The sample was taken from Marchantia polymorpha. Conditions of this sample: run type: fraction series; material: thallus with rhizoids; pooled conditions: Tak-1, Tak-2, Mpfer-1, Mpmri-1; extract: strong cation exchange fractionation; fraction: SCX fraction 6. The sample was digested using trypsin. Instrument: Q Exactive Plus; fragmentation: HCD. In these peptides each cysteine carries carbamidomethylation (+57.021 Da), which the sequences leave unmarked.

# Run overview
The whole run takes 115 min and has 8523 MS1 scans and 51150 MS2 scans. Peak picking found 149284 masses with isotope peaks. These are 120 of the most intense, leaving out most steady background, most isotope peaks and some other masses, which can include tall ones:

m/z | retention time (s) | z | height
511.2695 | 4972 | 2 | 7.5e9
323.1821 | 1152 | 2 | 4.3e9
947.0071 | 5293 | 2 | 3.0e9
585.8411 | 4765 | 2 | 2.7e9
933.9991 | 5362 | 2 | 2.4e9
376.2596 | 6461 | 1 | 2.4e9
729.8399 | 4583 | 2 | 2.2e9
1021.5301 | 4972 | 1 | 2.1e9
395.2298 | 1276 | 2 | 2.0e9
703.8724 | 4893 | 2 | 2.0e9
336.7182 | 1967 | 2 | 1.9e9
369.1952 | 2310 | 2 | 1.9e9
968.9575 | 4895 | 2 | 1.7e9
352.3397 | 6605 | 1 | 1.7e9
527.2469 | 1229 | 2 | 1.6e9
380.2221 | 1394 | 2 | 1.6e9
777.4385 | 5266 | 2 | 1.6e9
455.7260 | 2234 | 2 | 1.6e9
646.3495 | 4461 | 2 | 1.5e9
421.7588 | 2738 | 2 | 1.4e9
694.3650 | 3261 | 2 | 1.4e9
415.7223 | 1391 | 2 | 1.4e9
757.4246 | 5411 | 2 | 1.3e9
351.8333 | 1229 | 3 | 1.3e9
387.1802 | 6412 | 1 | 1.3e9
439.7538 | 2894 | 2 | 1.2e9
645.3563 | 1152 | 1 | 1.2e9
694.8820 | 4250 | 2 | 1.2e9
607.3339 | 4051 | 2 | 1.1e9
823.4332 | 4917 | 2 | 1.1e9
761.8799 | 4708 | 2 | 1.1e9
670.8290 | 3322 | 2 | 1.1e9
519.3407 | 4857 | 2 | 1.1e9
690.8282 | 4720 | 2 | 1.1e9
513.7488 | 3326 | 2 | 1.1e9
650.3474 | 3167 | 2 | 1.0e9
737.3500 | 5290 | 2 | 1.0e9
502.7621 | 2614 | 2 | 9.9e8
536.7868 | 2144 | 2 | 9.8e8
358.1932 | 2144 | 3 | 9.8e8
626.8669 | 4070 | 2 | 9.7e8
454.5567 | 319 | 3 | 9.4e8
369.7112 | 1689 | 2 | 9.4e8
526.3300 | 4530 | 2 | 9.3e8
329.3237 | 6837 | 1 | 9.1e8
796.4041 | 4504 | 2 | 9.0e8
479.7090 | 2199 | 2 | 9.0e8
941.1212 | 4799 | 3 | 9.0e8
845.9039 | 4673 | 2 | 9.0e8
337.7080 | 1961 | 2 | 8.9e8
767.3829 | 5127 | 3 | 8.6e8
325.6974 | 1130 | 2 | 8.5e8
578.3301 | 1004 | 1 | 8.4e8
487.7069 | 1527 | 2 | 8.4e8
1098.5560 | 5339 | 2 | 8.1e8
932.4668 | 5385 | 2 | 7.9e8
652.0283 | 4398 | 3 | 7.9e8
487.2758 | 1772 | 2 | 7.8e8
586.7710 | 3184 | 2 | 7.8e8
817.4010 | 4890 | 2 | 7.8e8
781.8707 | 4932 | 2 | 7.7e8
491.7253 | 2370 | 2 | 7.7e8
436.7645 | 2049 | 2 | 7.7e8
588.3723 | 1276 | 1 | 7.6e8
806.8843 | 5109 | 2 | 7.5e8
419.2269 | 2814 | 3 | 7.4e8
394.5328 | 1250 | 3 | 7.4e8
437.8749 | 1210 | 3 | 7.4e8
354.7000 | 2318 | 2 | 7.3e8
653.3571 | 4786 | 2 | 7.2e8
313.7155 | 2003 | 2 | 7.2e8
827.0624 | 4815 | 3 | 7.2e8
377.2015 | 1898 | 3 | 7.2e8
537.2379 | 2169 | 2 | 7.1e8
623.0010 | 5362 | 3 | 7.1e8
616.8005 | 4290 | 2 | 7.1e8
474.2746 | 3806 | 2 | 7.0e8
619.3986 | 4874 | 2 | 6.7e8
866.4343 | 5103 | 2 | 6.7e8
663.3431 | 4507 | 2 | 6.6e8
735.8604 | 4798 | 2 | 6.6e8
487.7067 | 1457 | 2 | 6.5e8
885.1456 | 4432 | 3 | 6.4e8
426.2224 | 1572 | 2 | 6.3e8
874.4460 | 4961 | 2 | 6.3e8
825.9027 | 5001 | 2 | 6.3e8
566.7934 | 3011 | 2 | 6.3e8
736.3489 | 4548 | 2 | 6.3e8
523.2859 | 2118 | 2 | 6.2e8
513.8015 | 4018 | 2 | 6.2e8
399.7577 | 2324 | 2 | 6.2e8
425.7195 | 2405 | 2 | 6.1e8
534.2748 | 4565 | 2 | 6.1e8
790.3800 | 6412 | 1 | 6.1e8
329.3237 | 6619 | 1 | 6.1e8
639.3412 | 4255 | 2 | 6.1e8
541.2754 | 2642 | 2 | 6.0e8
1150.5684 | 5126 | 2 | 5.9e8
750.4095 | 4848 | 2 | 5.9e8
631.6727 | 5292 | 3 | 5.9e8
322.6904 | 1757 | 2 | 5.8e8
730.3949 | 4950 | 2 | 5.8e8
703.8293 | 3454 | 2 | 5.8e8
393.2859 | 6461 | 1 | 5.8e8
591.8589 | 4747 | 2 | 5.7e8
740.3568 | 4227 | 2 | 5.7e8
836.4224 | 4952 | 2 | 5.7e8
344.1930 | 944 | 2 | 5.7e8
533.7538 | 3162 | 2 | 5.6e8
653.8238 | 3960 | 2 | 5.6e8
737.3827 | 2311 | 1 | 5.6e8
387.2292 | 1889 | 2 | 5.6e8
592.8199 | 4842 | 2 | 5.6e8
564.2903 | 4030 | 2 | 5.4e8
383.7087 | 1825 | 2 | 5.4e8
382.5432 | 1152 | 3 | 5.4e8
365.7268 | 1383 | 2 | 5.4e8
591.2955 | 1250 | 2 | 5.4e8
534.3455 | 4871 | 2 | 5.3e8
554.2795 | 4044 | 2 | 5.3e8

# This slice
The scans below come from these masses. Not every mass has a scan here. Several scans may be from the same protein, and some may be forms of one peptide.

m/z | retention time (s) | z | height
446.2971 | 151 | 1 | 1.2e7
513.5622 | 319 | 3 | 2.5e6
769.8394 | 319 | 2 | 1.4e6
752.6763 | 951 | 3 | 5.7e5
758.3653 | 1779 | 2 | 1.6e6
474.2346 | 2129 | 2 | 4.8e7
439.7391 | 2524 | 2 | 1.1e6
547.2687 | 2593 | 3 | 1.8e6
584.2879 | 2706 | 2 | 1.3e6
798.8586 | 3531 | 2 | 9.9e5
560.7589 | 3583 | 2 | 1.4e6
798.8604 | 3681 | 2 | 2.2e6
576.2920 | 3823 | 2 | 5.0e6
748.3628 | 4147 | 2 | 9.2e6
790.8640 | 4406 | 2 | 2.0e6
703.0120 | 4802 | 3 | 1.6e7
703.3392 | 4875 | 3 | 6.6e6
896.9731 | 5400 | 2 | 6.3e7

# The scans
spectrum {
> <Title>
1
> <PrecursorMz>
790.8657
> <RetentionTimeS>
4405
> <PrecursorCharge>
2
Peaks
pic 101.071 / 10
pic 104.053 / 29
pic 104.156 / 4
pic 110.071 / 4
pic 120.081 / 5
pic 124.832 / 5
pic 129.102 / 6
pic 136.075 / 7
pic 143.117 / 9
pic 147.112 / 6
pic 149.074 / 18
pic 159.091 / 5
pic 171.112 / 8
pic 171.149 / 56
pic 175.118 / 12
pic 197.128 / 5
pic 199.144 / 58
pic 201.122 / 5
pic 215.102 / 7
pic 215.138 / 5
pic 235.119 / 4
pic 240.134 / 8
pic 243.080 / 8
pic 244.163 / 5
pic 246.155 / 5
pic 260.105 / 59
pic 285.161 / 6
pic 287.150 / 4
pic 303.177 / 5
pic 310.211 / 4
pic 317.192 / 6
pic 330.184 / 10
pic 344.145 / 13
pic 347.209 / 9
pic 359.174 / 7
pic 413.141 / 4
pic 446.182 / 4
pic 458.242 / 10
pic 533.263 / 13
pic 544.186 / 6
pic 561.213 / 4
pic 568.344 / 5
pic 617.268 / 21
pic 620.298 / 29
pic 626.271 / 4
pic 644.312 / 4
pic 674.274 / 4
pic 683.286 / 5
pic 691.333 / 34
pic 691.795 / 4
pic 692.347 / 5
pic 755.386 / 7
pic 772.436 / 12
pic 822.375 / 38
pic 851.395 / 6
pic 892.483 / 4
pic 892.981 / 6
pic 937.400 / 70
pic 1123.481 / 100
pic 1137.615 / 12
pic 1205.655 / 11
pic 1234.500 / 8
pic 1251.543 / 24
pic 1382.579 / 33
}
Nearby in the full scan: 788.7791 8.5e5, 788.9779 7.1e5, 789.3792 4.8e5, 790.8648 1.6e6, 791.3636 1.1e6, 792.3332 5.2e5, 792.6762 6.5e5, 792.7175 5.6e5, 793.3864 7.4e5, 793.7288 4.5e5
Candidate: VVMQWDMASSEAAR (0.99)
Protein: Exocyst subunit Exo70 family protein (AXG93_2423s1120, A0A176VR95)
Interpreted peaks: y1 at 175.118, y2 at 246.155, y3 at 317.192, y5 at 533.263, y6 at 620.298, y7 at 691.333, y8 at 822.375, y9 at 937.400, y10 at 1123.481, y11 at 1251.543, y11(2+) at 626.271, y12 at 1382.579, y12(2+) at 691.795, b2 at 199.144, b3 at 330.184, b4 at 458.242, y11-18(2+) at 617.268, y12-17(2+) at 683.286, a2 at 171.149, int MQ at 260.105, int VMQ at 359.174, int MQW at 446.182, int MQWD at 561.213, immonium Q at 101.071, immonium M at 104.053, immonium W at 159.091

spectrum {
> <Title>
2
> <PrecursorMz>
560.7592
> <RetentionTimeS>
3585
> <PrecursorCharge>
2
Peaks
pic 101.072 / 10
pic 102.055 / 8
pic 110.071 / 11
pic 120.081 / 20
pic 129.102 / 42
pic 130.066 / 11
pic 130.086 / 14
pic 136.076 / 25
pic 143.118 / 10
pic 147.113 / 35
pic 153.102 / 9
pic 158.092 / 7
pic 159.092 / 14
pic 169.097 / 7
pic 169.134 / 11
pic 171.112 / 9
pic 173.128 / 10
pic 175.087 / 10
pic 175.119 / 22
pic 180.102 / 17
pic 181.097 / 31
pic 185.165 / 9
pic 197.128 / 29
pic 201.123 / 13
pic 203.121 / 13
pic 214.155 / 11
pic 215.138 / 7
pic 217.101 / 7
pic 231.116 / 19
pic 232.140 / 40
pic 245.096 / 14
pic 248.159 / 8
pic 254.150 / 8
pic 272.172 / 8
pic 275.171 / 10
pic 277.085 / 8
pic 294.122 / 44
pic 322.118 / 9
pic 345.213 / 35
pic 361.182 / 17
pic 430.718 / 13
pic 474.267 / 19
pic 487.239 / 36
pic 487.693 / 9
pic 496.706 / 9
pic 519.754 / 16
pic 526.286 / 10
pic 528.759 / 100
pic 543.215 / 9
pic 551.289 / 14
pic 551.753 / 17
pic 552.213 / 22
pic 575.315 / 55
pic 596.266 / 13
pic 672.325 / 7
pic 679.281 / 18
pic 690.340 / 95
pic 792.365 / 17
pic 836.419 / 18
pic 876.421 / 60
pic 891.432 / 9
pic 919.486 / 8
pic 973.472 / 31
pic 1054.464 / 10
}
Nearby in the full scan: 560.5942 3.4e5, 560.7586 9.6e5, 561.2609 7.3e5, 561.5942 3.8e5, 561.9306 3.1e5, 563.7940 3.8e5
Candidate: M(ox)PWDTLEGR (0.99)
Protein: Exocyst subunit Exo70 family protein (AXG93_2423s1120, A0A176VR95)
Interpreted peaks: y1 at 175.119, y2 at 232.140, y3 at 361.182, y4 at 474.267, y5 at 575.315, y6 at 690.340, y7 at 876.421, y8 at 973.472, y8(2+) at 487.239, b2 at 245.096, y1-17 at 158.092, y6-18 at 672.325, b2-64 at 181.097, a2 at 217.101, precursor-64(2+) at 528.759, precursor-18(2+) at 551.753, immonium E at 102.055, immonium W at 159.092

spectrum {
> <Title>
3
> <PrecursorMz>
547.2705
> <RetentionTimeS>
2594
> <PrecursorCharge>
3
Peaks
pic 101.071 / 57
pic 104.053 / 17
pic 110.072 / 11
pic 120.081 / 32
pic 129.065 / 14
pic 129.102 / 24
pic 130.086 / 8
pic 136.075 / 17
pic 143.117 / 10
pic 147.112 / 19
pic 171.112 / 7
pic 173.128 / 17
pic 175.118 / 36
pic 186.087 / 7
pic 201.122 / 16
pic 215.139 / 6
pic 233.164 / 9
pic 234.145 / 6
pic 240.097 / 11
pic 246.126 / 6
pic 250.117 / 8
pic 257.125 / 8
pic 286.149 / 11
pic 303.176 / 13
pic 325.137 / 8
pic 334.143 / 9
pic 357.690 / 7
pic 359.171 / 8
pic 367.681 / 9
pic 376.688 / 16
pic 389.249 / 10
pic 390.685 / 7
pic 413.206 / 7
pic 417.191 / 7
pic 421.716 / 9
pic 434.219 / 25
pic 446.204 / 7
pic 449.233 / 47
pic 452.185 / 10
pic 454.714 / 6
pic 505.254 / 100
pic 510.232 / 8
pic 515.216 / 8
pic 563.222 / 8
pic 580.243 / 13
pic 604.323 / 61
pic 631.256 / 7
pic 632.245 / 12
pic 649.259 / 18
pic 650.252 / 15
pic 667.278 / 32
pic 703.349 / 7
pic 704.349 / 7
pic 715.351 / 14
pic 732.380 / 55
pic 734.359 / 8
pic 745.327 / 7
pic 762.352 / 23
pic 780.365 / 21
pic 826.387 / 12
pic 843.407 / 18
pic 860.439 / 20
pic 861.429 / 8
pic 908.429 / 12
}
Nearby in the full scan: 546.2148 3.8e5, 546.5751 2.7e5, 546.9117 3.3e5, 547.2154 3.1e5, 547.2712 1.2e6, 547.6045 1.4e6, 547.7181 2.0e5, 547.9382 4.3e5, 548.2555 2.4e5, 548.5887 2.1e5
Candidate: QDHAQSLQQVAMQR (0.99)
Protein: Exocyst subunit Exo70 family protein (AXG93_2423s1120, A0A176VR95)
Interpreted peaks: y1 at 175.118, y2 at 303.176, y3 at 434.219, y4 at 505.254, y5 at 604.323, y6 at 732.380, y7 at 860.439, b4 at 452.185, b5 at 580.243, b6 at 667.278, b6(2+) at 334.143, b7 at 780.365, b7(2+) at 390.685, b8 at 908.429, b8(2+) at 454.714, y2-17 at 286.149, y3-17 at 417.191, y6-17 at 715.351, y7-17 at 843.407, b5-17 at 563.222, b6-17 at 650.252, b6-18(2+) at 325.137, b7-18 at 762.352, b8-17(2+) at 446.204, b9-17(2+) at 510.232, a1 at 101.071, int VA-28 at 143.117, int VA at 171.112, int SL-28 at 173.128, int SL at 201.122, int QQ at 257.125, immonium M at 104.053, immonium H at 110.072

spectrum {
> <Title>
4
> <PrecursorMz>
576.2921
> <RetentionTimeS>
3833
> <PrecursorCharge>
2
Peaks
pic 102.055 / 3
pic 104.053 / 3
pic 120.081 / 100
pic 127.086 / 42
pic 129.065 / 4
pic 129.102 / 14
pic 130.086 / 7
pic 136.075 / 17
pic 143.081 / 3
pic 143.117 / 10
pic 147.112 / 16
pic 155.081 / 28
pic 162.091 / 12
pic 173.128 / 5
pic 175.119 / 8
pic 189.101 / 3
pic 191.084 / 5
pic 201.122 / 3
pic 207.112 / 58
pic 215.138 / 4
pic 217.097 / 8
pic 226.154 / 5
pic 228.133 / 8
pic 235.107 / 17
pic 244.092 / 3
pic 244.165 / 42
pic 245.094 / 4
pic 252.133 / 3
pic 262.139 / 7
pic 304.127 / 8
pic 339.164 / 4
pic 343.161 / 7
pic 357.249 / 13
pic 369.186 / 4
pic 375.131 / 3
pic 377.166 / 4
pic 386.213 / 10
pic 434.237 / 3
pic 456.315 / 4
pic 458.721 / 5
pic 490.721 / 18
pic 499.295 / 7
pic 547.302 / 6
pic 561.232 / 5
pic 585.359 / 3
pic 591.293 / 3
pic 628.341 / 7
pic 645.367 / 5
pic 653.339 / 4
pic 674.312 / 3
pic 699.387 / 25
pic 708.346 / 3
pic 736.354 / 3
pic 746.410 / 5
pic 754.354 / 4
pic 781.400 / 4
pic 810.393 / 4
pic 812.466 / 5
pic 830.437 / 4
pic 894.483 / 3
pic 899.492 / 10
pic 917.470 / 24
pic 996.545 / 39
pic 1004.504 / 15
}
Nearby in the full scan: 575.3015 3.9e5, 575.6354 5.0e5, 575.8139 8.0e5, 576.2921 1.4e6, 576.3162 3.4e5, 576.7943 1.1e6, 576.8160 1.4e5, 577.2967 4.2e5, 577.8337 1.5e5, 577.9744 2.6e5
Candidate: FSSMNEVLPK (0.99)
Protein: Exocyst subunit Exo70 family protein (AXG93_2423s1120, A0A176VR95)
Interpreted peaks: y1 at 147.112, y2 at 244.165, y3 at 357.249, y4 at 456.315, y5 at 585.359, y7 at 830.437, y8 at 917.470, y9 at 1004.504, b2 at 235.107, y1-18 at 129.102, y1-17 at 130.086, y2-18 at 226.154, b2-18 at 217.097, b3-18 at 304.127, a2 at 207.112, int NE at 244.092, int NEV at 343.161, int MNE at 375.131, immonium E at 102.055, immonium M at 104.053, immonium F at 120.081

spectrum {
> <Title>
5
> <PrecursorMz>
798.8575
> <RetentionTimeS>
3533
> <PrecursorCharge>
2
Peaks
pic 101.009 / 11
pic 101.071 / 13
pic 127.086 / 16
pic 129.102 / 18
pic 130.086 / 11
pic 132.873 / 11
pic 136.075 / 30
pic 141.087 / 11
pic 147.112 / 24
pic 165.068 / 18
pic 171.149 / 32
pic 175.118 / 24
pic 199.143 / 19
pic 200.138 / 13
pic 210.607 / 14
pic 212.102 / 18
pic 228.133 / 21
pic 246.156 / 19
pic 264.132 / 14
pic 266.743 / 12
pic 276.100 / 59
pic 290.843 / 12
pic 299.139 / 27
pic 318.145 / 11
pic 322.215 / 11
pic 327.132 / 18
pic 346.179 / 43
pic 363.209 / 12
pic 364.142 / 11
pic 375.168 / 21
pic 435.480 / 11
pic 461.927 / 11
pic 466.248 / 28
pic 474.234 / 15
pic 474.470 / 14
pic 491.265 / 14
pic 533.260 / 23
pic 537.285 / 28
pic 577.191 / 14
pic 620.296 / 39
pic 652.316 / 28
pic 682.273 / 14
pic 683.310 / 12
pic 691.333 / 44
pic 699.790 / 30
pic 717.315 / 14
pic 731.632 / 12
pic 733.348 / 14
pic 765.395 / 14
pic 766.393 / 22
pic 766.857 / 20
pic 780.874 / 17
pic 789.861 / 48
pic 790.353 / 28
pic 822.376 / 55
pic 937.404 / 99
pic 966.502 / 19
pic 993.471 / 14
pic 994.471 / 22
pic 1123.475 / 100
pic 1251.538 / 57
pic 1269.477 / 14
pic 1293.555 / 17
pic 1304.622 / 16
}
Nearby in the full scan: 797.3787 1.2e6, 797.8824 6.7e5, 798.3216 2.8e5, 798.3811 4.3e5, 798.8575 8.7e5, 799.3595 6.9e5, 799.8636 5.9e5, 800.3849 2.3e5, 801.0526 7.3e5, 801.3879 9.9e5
Against scan 1, the neutral mass is about 15.98 Da heavier. Shared peaks include scan 1's y2, y5, y6, y7, y8, y9, y10 and y11. Shifted by that mass, divided by the ion's charge: scan 1's b4 to 474.234, y12(2+) to 699.790.
Candidate: VVM(ox)QWDMASSEAAR (0.99)
Protein: Exocyst subunit Exo70 family protein (AXG93_2423s1120, A0A176VR95)
Interpreted peaks: y1 at 175.118, y2 at 246.156, y5 at 533.260, y6 at 620.296, y7 at 691.333, y8 at 822.376, y9 at 937.404, y10 at 1123.475, y11 at 1251.538, y12(2+) at 699.790, b2 at 199.143, b3 at 346.179, b4 at 474.234, a2 at 171.149, precursor-64(2+) at 766.857, precursor-18(2+) at 789.861, precursor-17(2+) at 790.353, int M(ox)Q at 276.100, int VM(ox)Q at 375.168, immonium Q at 101.071

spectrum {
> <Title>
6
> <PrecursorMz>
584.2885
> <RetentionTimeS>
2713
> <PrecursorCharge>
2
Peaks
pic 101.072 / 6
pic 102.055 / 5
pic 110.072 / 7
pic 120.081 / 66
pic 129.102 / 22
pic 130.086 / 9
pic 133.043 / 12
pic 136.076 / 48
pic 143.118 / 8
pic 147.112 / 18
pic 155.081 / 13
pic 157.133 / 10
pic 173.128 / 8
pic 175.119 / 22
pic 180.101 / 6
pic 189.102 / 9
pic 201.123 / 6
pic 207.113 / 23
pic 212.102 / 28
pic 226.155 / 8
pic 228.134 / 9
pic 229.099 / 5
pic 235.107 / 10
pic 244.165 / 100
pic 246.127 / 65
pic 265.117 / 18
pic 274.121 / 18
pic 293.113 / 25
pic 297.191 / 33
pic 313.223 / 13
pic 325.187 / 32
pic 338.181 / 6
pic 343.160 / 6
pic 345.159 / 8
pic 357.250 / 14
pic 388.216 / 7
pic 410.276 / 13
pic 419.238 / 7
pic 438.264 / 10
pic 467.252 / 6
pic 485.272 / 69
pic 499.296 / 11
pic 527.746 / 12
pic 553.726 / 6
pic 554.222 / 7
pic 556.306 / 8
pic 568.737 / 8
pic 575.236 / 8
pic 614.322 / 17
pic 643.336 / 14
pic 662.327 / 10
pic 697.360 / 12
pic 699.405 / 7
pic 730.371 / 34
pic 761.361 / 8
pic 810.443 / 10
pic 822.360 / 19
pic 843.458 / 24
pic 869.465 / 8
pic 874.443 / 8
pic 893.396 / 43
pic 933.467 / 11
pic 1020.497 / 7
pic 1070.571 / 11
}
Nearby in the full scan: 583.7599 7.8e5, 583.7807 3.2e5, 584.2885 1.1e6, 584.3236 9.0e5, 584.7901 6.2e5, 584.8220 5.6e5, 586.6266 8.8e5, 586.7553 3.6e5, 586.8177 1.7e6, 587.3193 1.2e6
Compared with scan 4, this peptide measures about 15.99 Da heavier. Shared peaks include that scan's b2, y1, y2 and y3. Moved by the same mass: scan 4's y8 to 933.467, y9 to 1020.497.
Candidate: FSSM(ox)NEVLPK (0.99)
Protein: Exocyst subunit Exo70 family protein (AXG93_2423s1120, A0A176VR95)
Interpreted peaks: y1 at 147.112, y2 at 244.165, y3 at 357.250, y6 at 699.405, y8 at 933.467, y9 at 1020.497, b2 at 235.107, y1-18 at 129.102, y1-17 at 130.086, y2-18 at 226.155, y8-64 at 869.465, a2 at 207.113, int NEV at 343.160, immonium E at 102.055, immonium F at 120.081
Likely co-fragmented peptide: CIACEVCVR, 2+, precursor 583.76. Ions: y1 at 175.119, b2 at 274.121, b3 at 345.159, y5 at 662.327, y6 at 822.360, y7 at 893.396

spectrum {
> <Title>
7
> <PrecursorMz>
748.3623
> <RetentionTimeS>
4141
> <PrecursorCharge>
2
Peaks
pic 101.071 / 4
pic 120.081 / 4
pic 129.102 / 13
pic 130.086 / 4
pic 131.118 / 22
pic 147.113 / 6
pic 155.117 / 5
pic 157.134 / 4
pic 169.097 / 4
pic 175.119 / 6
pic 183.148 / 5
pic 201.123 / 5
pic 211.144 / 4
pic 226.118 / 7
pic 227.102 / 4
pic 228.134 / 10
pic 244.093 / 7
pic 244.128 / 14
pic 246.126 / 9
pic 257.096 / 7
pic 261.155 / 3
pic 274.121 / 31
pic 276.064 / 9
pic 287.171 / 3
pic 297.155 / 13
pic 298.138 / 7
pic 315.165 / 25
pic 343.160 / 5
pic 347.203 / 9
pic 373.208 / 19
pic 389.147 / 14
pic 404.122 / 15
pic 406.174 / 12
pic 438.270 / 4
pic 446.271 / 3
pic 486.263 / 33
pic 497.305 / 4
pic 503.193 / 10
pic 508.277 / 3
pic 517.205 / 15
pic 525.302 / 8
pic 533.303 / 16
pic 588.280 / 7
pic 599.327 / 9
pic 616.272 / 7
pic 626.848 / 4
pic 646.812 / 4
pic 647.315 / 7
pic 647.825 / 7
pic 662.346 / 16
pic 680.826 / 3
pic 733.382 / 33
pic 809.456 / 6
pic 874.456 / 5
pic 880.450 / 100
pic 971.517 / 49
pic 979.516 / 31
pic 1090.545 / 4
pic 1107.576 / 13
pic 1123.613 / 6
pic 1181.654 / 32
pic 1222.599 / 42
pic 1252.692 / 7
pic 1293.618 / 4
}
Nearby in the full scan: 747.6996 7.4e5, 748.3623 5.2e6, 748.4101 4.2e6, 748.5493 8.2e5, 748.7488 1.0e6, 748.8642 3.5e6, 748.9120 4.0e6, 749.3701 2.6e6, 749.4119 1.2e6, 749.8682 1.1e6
Candidate: LCDQVFAESVATR (0.99)
Protein: Exocyst subunit Exo70 family protein (AXG93_2423s1120, A0A176VR95)
Interpreted peaks: y1 at 175.119, y3 at 347.203, y4 at 446.271, y5 at 533.303, y6 at 662.346, y7 at 733.382, y8 at 880.450, y9 at 979.516, y10 at 1107.576, y11 at 1222.599, b2 at 274.121, b3 at 389.147, b4 at 517.205, b5 at 616.272, y10-17 at 1090.545, a2 at 246.126, a5 at 588.280, int QV at 228.134, int DQ at 244.093, int CD at 276.064, int DQV at 343.160, int CDQ at 404.122, int CDQV at 503.193, immonium Q at 101.071, immonium F at 120.081
Likely co-fragmented peptide: DKAPLPPGSFIPEK, 2+, precursor 748.41. Ions: y1 at 147.113, b2 at 244.128, b3 at 315.165, y3 at 373.208, b5 at 525.302, y9 at 971.517, b11 at 1123.613, y11 at 1181.654, y12 at 1252.692

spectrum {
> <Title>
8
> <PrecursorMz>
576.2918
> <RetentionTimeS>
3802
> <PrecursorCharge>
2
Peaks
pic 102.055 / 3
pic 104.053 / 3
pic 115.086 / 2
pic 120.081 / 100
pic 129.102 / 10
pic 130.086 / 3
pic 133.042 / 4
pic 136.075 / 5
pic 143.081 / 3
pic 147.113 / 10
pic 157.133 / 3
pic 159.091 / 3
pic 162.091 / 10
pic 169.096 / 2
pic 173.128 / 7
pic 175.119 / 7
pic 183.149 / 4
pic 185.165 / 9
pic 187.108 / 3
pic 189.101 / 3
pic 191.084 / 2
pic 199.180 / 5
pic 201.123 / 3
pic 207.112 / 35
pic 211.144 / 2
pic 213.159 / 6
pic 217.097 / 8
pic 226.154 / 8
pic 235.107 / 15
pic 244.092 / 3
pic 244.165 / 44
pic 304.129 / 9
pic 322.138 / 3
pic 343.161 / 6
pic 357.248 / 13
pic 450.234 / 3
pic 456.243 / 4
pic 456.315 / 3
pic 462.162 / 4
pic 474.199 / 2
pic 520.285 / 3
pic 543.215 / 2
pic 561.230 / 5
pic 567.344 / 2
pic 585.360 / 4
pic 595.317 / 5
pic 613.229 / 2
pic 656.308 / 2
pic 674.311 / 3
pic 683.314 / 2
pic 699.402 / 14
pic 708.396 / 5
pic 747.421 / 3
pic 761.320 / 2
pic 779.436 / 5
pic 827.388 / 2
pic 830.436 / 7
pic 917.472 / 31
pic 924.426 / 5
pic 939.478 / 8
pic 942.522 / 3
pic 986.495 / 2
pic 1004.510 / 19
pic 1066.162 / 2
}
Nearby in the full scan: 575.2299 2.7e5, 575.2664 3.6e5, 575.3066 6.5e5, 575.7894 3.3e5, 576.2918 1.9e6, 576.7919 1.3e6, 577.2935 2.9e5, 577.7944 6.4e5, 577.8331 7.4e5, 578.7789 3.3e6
The same precursor as scan 4. Shared peaks include scan 4's y1, y2, y3, y4, y5, y7, y8 and y9.
Candidate: FSSMNEVLPK (0.99)
Protein: Exocyst subunit Exo70 family protein (AXG93_2423s1120, A0A176VR95)
Interpreted peaks: y1 at 147.113, y2 at 244.165, y3 at 357.248, y4 at 456.315, y5 at 585.360, y6 at 699.402, y7 at 830.436, y8 at 917.472, y9 at 1004.510, b2 at 235.107, b3 at 322.138, y1-18 at 129.102, y1-17 at 130.086, y2-18 at 226.154, y5-18 at 567.344, y8-18(2+) at 450.234, y9-18 at 986.495, b2-18 at 217.097, b3-18 at 304.129, a2 at 207.112, int LP-28 at 183.149, int VL-28 at 185.165, int LP at 211.144, int VL at 213.159, int NE at 244.092, int NEV at 343.161, int NEVL at 456.243, int SMNE at 462.162, int MNEV at 474.199, immonium E at 102.055, immonium M at 104.053, immonium F at 120.081

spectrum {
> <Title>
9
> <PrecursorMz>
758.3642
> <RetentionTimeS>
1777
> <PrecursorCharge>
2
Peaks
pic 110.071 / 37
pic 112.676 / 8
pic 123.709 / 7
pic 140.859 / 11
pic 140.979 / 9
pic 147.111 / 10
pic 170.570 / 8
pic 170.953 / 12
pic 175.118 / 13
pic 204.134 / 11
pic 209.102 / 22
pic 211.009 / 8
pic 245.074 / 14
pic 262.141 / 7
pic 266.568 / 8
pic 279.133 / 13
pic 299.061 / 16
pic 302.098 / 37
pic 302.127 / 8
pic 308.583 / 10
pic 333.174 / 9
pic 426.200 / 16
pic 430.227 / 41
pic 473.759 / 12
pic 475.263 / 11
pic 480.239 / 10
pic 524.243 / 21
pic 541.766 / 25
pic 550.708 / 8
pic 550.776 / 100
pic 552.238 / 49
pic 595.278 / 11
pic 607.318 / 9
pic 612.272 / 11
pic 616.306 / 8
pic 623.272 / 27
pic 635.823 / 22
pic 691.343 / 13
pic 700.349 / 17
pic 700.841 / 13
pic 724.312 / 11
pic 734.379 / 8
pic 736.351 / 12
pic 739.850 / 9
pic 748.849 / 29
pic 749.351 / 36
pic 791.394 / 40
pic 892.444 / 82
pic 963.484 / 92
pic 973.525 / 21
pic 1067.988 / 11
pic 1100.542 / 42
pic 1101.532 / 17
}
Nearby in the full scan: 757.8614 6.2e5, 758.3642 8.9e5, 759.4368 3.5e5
Candidate: DEGIHATGSAASGVSR picked at isotope +1 (0.99)
Protein: Exocyst subunit Exo70 family protein (AXG93_2423s1120, A0A176VR95)
Interpreted peaks: y1 at 175.118, y8 at 734.379, y9 at 791.394, y10 at 892.444, y11 at 963.484, y12 at 1100.542, y12(2+) at 550.776, y13(2+) at 607.318, y14(2+) at 635.823, y15(2+) at 700.349, b2 at 245.074, b3 at 302.098, b5 at 552.238, b6 at 623.272, b7 at 724.312, y12-18(2+) at 541.766, y15-18(2+) at 691.343, a5 at 524.243, a6 at 595.278, precursor-18(2+) at 748.849, precursor-17(2+) at 749.351, int HA at 209.102, immonium H at 110.071

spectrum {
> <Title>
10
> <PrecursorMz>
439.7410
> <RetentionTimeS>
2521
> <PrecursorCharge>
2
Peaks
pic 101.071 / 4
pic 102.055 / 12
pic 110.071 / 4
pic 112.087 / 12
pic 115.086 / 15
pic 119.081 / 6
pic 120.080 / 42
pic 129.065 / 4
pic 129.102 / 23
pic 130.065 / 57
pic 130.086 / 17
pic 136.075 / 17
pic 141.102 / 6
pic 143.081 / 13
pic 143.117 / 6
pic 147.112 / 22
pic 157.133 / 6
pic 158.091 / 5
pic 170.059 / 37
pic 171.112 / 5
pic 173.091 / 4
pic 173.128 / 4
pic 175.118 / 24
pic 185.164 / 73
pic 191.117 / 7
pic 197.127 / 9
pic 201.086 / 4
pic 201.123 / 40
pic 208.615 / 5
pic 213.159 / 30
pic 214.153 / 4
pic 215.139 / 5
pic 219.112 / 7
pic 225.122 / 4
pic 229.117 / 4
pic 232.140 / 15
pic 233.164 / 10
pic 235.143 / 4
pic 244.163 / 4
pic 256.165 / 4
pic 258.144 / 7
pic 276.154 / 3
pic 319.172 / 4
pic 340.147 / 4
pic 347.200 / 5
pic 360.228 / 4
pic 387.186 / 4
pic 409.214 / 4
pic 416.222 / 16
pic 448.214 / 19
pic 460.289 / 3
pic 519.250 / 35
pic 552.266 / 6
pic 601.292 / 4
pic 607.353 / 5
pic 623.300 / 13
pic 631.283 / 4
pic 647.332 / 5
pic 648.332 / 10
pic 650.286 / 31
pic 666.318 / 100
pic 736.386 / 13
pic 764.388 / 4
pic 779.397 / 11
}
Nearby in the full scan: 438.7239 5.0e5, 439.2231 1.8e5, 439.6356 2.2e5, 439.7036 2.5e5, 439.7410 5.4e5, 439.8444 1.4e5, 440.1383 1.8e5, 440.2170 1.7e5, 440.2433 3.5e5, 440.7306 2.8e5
Candidate: VLFASEGR (0.99)
Protein: Exocyst subunit Exo70 family protein (AXG93_2423s1120, A0A176VR95)
Interpreted peaks: y1 at 175.118, y2 at 232.140, y4 at 448.214, y5 at 519.250, y6 at 666.318, y7 at 779.397, b2 at 213.159, b3 at 360.228, b6 at 647.332, y1-17 at 158.091, a2 at 185.164, int FA-28 at 191.117, int FA at 219.112, immonium E at 102.055, immonium R-17 at 112.087, immonium F at 120.080

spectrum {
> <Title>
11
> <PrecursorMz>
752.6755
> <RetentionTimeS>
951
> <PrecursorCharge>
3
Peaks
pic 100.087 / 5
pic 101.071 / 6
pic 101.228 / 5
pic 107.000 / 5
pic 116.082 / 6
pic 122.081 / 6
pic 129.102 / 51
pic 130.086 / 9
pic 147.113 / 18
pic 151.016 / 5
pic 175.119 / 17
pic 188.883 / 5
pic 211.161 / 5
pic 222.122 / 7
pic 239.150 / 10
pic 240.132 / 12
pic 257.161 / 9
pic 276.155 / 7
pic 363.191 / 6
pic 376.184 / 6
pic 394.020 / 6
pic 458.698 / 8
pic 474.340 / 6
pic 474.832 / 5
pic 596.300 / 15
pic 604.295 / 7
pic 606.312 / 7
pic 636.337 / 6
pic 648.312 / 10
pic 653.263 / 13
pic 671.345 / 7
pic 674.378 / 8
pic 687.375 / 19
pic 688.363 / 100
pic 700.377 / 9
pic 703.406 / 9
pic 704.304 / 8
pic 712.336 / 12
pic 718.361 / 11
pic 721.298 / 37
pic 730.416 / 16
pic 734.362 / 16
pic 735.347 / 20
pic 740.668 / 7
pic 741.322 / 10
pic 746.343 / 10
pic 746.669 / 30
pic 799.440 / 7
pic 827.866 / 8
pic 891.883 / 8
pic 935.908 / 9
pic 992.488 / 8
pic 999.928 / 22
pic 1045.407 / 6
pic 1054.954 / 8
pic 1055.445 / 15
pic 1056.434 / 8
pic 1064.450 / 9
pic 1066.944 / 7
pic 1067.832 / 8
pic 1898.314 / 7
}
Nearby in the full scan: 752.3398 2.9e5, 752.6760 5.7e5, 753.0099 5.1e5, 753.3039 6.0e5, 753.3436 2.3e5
Candidate: KQESGACAESSQEKEAATSEK picked at isotope +1 (0.99)
Protein: Exocyst subunit Exo70 family protein (AXG93_2423s1120, A0A176VR95)
Interpreted peaks: y1 at 147.113, y2 at 276.155, y3 at 363.191, y6 at 606.312, y7 at 735.347, y9 at 992.488, y11(2+) at 604.295, y13(2+) at 712.336, y15(2+) at 827.866, y17(2+) at 891.883, y19(2+) at 999.928, b2 at 257.161, b20(2+) at 1054.954, y1-18 at 129.102, y1-17 at 130.086, y20-17(2+) at 1055.445, b2-18 at 239.150, b2-17 at 240.132, precursor-18(3+) at 746.343, precursor-17(3+) at 746.669, immonium Q at 101.071

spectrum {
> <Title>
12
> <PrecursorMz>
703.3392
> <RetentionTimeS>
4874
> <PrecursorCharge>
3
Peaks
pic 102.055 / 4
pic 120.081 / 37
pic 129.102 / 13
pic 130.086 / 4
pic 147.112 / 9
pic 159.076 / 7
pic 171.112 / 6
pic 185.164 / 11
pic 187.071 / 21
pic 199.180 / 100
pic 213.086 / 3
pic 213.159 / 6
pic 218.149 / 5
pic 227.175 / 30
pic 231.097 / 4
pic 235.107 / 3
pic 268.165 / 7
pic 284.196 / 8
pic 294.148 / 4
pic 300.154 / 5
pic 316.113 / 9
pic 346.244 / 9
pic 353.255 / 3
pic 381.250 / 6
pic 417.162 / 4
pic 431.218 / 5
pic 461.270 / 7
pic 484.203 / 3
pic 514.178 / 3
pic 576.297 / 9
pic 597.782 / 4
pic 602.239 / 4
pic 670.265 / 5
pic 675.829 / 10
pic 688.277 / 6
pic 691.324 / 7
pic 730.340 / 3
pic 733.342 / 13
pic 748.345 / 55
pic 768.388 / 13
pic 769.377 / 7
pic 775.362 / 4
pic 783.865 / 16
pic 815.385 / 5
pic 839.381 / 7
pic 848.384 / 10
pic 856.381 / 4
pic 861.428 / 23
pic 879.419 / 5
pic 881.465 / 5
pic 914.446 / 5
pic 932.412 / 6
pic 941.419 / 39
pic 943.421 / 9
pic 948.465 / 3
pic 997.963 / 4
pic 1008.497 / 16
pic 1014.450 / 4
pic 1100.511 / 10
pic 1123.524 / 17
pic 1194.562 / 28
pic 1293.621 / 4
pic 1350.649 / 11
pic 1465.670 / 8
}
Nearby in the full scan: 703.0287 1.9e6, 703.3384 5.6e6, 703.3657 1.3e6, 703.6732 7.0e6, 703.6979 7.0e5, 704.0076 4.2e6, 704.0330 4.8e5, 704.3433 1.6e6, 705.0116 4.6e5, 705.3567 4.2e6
Candidate: LLGEETN(deam)GVADFLGDDDKAK (0.99)
Protein: Exocyst subunit Exo70 family protein (AXG93_2423s1120, A0A176VR95)
Interpreted peaks: y1 at 147.112, y2 at 218.149, y3 at 346.244, y4 at 461.270, y5 at 576.297, y6 at 691.324, y7 at 748.345, y8 at 861.428, y8(2+) at 431.218, y9 at 1008.497, y10 at 1123.524, y11 at 1194.562, y11(2+) at 597.782, y12 at 1293.621, y13 at 1350.649, y13(2+) at 675.829, y14 at 1465.670, y14(2+) at 733.342, y15(2+) at 783.865, y16(2+) at 848.384, y18(2+) at 941.419, y19(2+) at 997.963, b2 at 227.175, b3 at 284.196, b9 at 914.446, b11 at 1100.511, y1-18 at 129.102, y1-17 at 130.086, y7-18 at 730.340, y16-18(2+) at 839.381, y18-18(2+) at 932.412, a2 at 199.180, int GE-28 at 159.076, int LG at 171.112, int GE at 187.071, int ET-18 at 213.086, int ET at 231.097, int LGE at 300.154, int GEE at 316.113, int GEET at 417.162, immonium E at 102.055, immonium F at 120.081

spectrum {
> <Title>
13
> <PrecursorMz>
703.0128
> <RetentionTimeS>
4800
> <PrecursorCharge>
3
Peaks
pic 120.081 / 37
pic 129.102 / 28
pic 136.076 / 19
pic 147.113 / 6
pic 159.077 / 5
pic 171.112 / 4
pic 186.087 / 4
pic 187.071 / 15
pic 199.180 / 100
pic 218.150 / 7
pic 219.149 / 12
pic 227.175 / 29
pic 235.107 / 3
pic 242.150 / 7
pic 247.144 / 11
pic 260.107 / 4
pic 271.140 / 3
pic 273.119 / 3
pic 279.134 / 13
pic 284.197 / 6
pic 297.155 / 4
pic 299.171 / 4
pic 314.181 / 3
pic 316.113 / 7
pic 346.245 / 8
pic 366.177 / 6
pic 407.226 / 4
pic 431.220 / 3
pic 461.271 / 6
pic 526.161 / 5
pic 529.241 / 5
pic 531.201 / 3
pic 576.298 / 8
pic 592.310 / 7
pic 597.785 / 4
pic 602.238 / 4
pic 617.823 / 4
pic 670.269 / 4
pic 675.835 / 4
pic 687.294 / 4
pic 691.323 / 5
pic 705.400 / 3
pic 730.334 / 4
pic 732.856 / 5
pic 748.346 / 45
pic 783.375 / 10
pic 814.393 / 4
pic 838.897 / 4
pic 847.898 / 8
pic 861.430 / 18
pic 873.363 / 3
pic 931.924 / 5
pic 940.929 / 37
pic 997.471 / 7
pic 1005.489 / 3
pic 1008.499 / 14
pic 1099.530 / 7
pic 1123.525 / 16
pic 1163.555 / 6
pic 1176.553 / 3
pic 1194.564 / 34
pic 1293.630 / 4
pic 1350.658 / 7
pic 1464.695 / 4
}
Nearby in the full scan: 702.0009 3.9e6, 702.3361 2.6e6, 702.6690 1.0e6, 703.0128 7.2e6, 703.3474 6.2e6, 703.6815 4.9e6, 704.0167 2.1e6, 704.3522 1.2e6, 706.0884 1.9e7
Relative to scan 12, this peptide measures about 0.98 Da lighter. The peaks in common include scan 12's y8(2+), y9, y10, y11, y11(2+), y12, y13 and y13(2+). Moved by the same mass, divided by the ion's charge: that scan's b11 to 1099.530, y14 to 1464.695, y14(2+) to 732.856, y15(2+) to 783.375, y16(2+) to 847.898.
Candidate: LLGEETNGVADFLGDDDKAK (0.99)
Protein: Exocyst subunit Exo70 family protein (AXG93_2423s1120, A0A176VR95)
Interpreted peaks: y1 at 147.113, y2 at 218.150, y3 at 346.245, y4 at 461.271, y5 at 576.298, y6 at 691.323, y7 at 748.346, y8 at 861.430, y8(2+) at 431.220, y9 at 1008.499, y10 at 1123.525, y11 at 1194.564, y11(2+) at 597.785, y12 at 1293.630, y13 at 1350.658, y13(2+) at 675.835, y14 at 1464.695, y14(2+) at 732.856, y15(2+) at 783.375, y16(2+) at 847.898, y18(2+) at 940.929, y19(2+) at 997.471, b2 at 227.175, b3 at 284.197, b8 at 814.393, b11 at 1099.530, y1-18 at 129.102, y7-18 at 730.334, y11-18 at 1176.553, y16-18(2+) at 838.897, y18-18(2+) at 931.924, a2 at 199.180, int GE-28 at 159.077, int LG at 171.112, int GE at 187.071, int NGV at 271.140, int TNG at 273.119, int GEE at 316.113, immonium F at 120.081

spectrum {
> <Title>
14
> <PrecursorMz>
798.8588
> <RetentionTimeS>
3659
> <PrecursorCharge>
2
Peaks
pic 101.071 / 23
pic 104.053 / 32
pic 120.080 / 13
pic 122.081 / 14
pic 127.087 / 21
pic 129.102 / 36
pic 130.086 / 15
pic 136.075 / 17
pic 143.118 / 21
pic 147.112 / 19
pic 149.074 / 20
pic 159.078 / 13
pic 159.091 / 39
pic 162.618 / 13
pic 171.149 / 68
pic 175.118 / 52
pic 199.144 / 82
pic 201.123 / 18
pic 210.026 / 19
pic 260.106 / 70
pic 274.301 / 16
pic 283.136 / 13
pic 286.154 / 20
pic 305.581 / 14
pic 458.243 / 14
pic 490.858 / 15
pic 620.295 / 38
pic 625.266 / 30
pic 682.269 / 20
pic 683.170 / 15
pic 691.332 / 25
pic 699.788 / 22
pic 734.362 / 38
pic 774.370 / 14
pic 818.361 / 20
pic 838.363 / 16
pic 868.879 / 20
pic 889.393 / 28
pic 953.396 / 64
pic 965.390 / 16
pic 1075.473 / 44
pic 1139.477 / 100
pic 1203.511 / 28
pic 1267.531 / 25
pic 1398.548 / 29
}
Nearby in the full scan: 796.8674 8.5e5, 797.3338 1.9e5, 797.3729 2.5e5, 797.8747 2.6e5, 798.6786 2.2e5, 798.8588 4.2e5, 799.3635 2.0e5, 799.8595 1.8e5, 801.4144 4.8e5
Same precursor as scan 5, but 2 min later. A modification may sit on another residue here, which would move the fragments between the two sites. Shared peaks include scan 5's b2, y1, y6, y7 and y12(2+).
Candidate: VVMQWDM(ox)ASSEAAR (0.99)
Protein: Exocyst subunit Exo70 family protein (AXG93_2423s1120, A0A176VR95)
Interpreted peaks: y1 at 175.118, y6 at 620.295, y7 at 691.332, y8 at 838.363, y9 at 953.396, y10 at 1139.477, y11 at 1267.531, y12(2+) at 699.788, b2 at 199.144, b4 at 458.243, y8-64 at 774.370, y9-64 at 889.393, y10-64 at 1075.473, y11-18(2+) at 625.266, a2 at 171.149, int MQ at 260.106, immonium Q at 101.071, immonium M at 104.053, immonium W at 159.091

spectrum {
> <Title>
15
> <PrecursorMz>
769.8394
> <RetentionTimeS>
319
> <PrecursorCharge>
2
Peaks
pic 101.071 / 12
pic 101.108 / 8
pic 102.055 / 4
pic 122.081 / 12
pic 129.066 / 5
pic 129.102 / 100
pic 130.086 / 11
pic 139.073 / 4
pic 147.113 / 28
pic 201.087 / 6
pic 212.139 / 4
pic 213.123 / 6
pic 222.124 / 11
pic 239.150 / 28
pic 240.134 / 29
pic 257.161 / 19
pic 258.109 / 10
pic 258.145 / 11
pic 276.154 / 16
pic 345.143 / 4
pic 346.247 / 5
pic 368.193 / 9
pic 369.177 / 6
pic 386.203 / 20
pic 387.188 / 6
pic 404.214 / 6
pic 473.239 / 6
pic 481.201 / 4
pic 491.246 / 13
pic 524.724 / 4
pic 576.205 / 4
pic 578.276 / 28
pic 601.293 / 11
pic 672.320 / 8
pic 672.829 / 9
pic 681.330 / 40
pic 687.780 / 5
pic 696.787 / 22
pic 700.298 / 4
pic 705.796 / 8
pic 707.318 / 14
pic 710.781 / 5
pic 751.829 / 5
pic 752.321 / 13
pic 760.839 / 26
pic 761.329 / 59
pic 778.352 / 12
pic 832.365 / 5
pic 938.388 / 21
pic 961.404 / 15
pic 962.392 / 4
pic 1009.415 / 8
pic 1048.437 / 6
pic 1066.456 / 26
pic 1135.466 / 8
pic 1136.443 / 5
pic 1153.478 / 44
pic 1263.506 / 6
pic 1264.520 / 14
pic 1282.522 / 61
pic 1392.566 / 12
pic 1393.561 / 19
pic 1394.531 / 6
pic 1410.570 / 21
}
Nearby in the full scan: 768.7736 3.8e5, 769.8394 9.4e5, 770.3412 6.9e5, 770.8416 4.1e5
Candidate: KQESGACAESSQEK (0.99)
Protein: Exocyst subunit Exo70 family protein (AXG93_2423s1120, A0A176VR95)
Interpreted peaks: y1 at 147.113, y2 at 276.154, y3 at 404.214, y4 at 491.246, y5 at 578.276, y6 at 707.318, y7 at 778.352, y8 at 938.388, y9 at 1009.415, y10 at 1066.456, y11 at 1153.478, y12 at 1282.522, y13 at 1410.570, y13(2+) at 705.796, b2 at 257.161, b3 at 386.203, b4 at 473.239, b6 at 601.293, b7 at 761.329, b8 at 832.365, b9 at 961.404, b9(2+) at 481.201, b10 at 1048.437, b10(2+) at 524.724, b11 at 1135.466, b13 at 1392.566, b13(2+) at 696.787, y1-18 at 129.102, y1-17 at 130.086, y2-18 at 258.145, y3-17 at 387.188, y11-17 at 1136.443, y12-18 at 1264.520, y13-17 at 1393.561, b2-18 at 239.150, b2-17 at 240.134, b3-18 at 368.193, b3-17 at 369.177, b13-18(2+) at 687.780, a1 at 101.108, precursor-18(2+) at 760.839, int GA at 129.066, int AE at 201.087, int QE at 258.109, int QES at 345.143, immonium Q at 101.071, immonium E at 102.055

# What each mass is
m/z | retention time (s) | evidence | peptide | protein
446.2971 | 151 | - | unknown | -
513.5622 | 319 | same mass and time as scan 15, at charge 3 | KQESGACAESSQEK | Exocyst subunit Exo70 family protein (A0A176VR95)
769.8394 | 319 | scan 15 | KQESGACAESSQEK | Exocyst subunit Exo70 family protein (A0A176VR95)
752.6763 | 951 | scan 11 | KQESGACAESSQEKEAATSEK picked at isotope +1 | Exocyst subunit Exo70 family protein (A0A176VR95)
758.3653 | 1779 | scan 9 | DEGIHATGSAASGVSR picked at isotope +1 | Exocyst subunit Exo70 family protein (A0A176VR95)
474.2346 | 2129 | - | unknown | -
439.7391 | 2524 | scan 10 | VLFASEGR | Exocyst subunit Exo70 family protein (A0A176VR95)
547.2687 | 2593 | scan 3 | QDHAQSLQQVAMQR | Exocyst subunit Exo70 family protein (A0A176VR95)
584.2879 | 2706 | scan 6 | FSSM(ox)NEVLPK | Exocyst subunit Exo70 family protein (A0A176VR95)
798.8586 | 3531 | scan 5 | VVM(ox)QWDMASSEAAR | Exocyst subunit Exo70 family protein (A0A176VR95)
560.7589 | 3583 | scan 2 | M(ox)PWDTLEGR | Exocyst subunit Exo70 family protein (A0A176VR95)
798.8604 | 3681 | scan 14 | VVMQWDM(ox)ASSEAAR | Exocyst subunit Exo70 family protein (A0A176VR95)
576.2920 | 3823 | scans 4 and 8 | FSSMNEVLPK | Exocyst subunit Exo70 family protein (A0A176VR95)
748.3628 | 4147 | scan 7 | LCDQVFAESVATR | Exocyst subunit Exo70 family protein (A0A176VR95)
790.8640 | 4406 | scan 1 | VVMQWDMASSEAAR | Exocyst subunit Exo70 family protein (A0A176VR95)
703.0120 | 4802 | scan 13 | LLGEETNGVADFLGDDDKAK | Exocyst subunit Exo70 family protein (A0A176VR95)
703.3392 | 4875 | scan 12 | LLGEETN(deam)GVADFLGDDDKAK | Exocyst subunit Exo70 family protein (A0A176VR95)
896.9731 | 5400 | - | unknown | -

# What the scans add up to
- Scans 1, 2, 3, 4, 5, 6, 7, 8, 9, 10, 11, 12, 13, 14 and 15: 10 peptides of Exocyst subunit Exo70 family protein (AXG93_2423s1120, A0A176VR95). These scans cover residues 82-112, 129-142, 183-196, 321-329, 343-363, 499-518 and 610-625 of its 725 residues.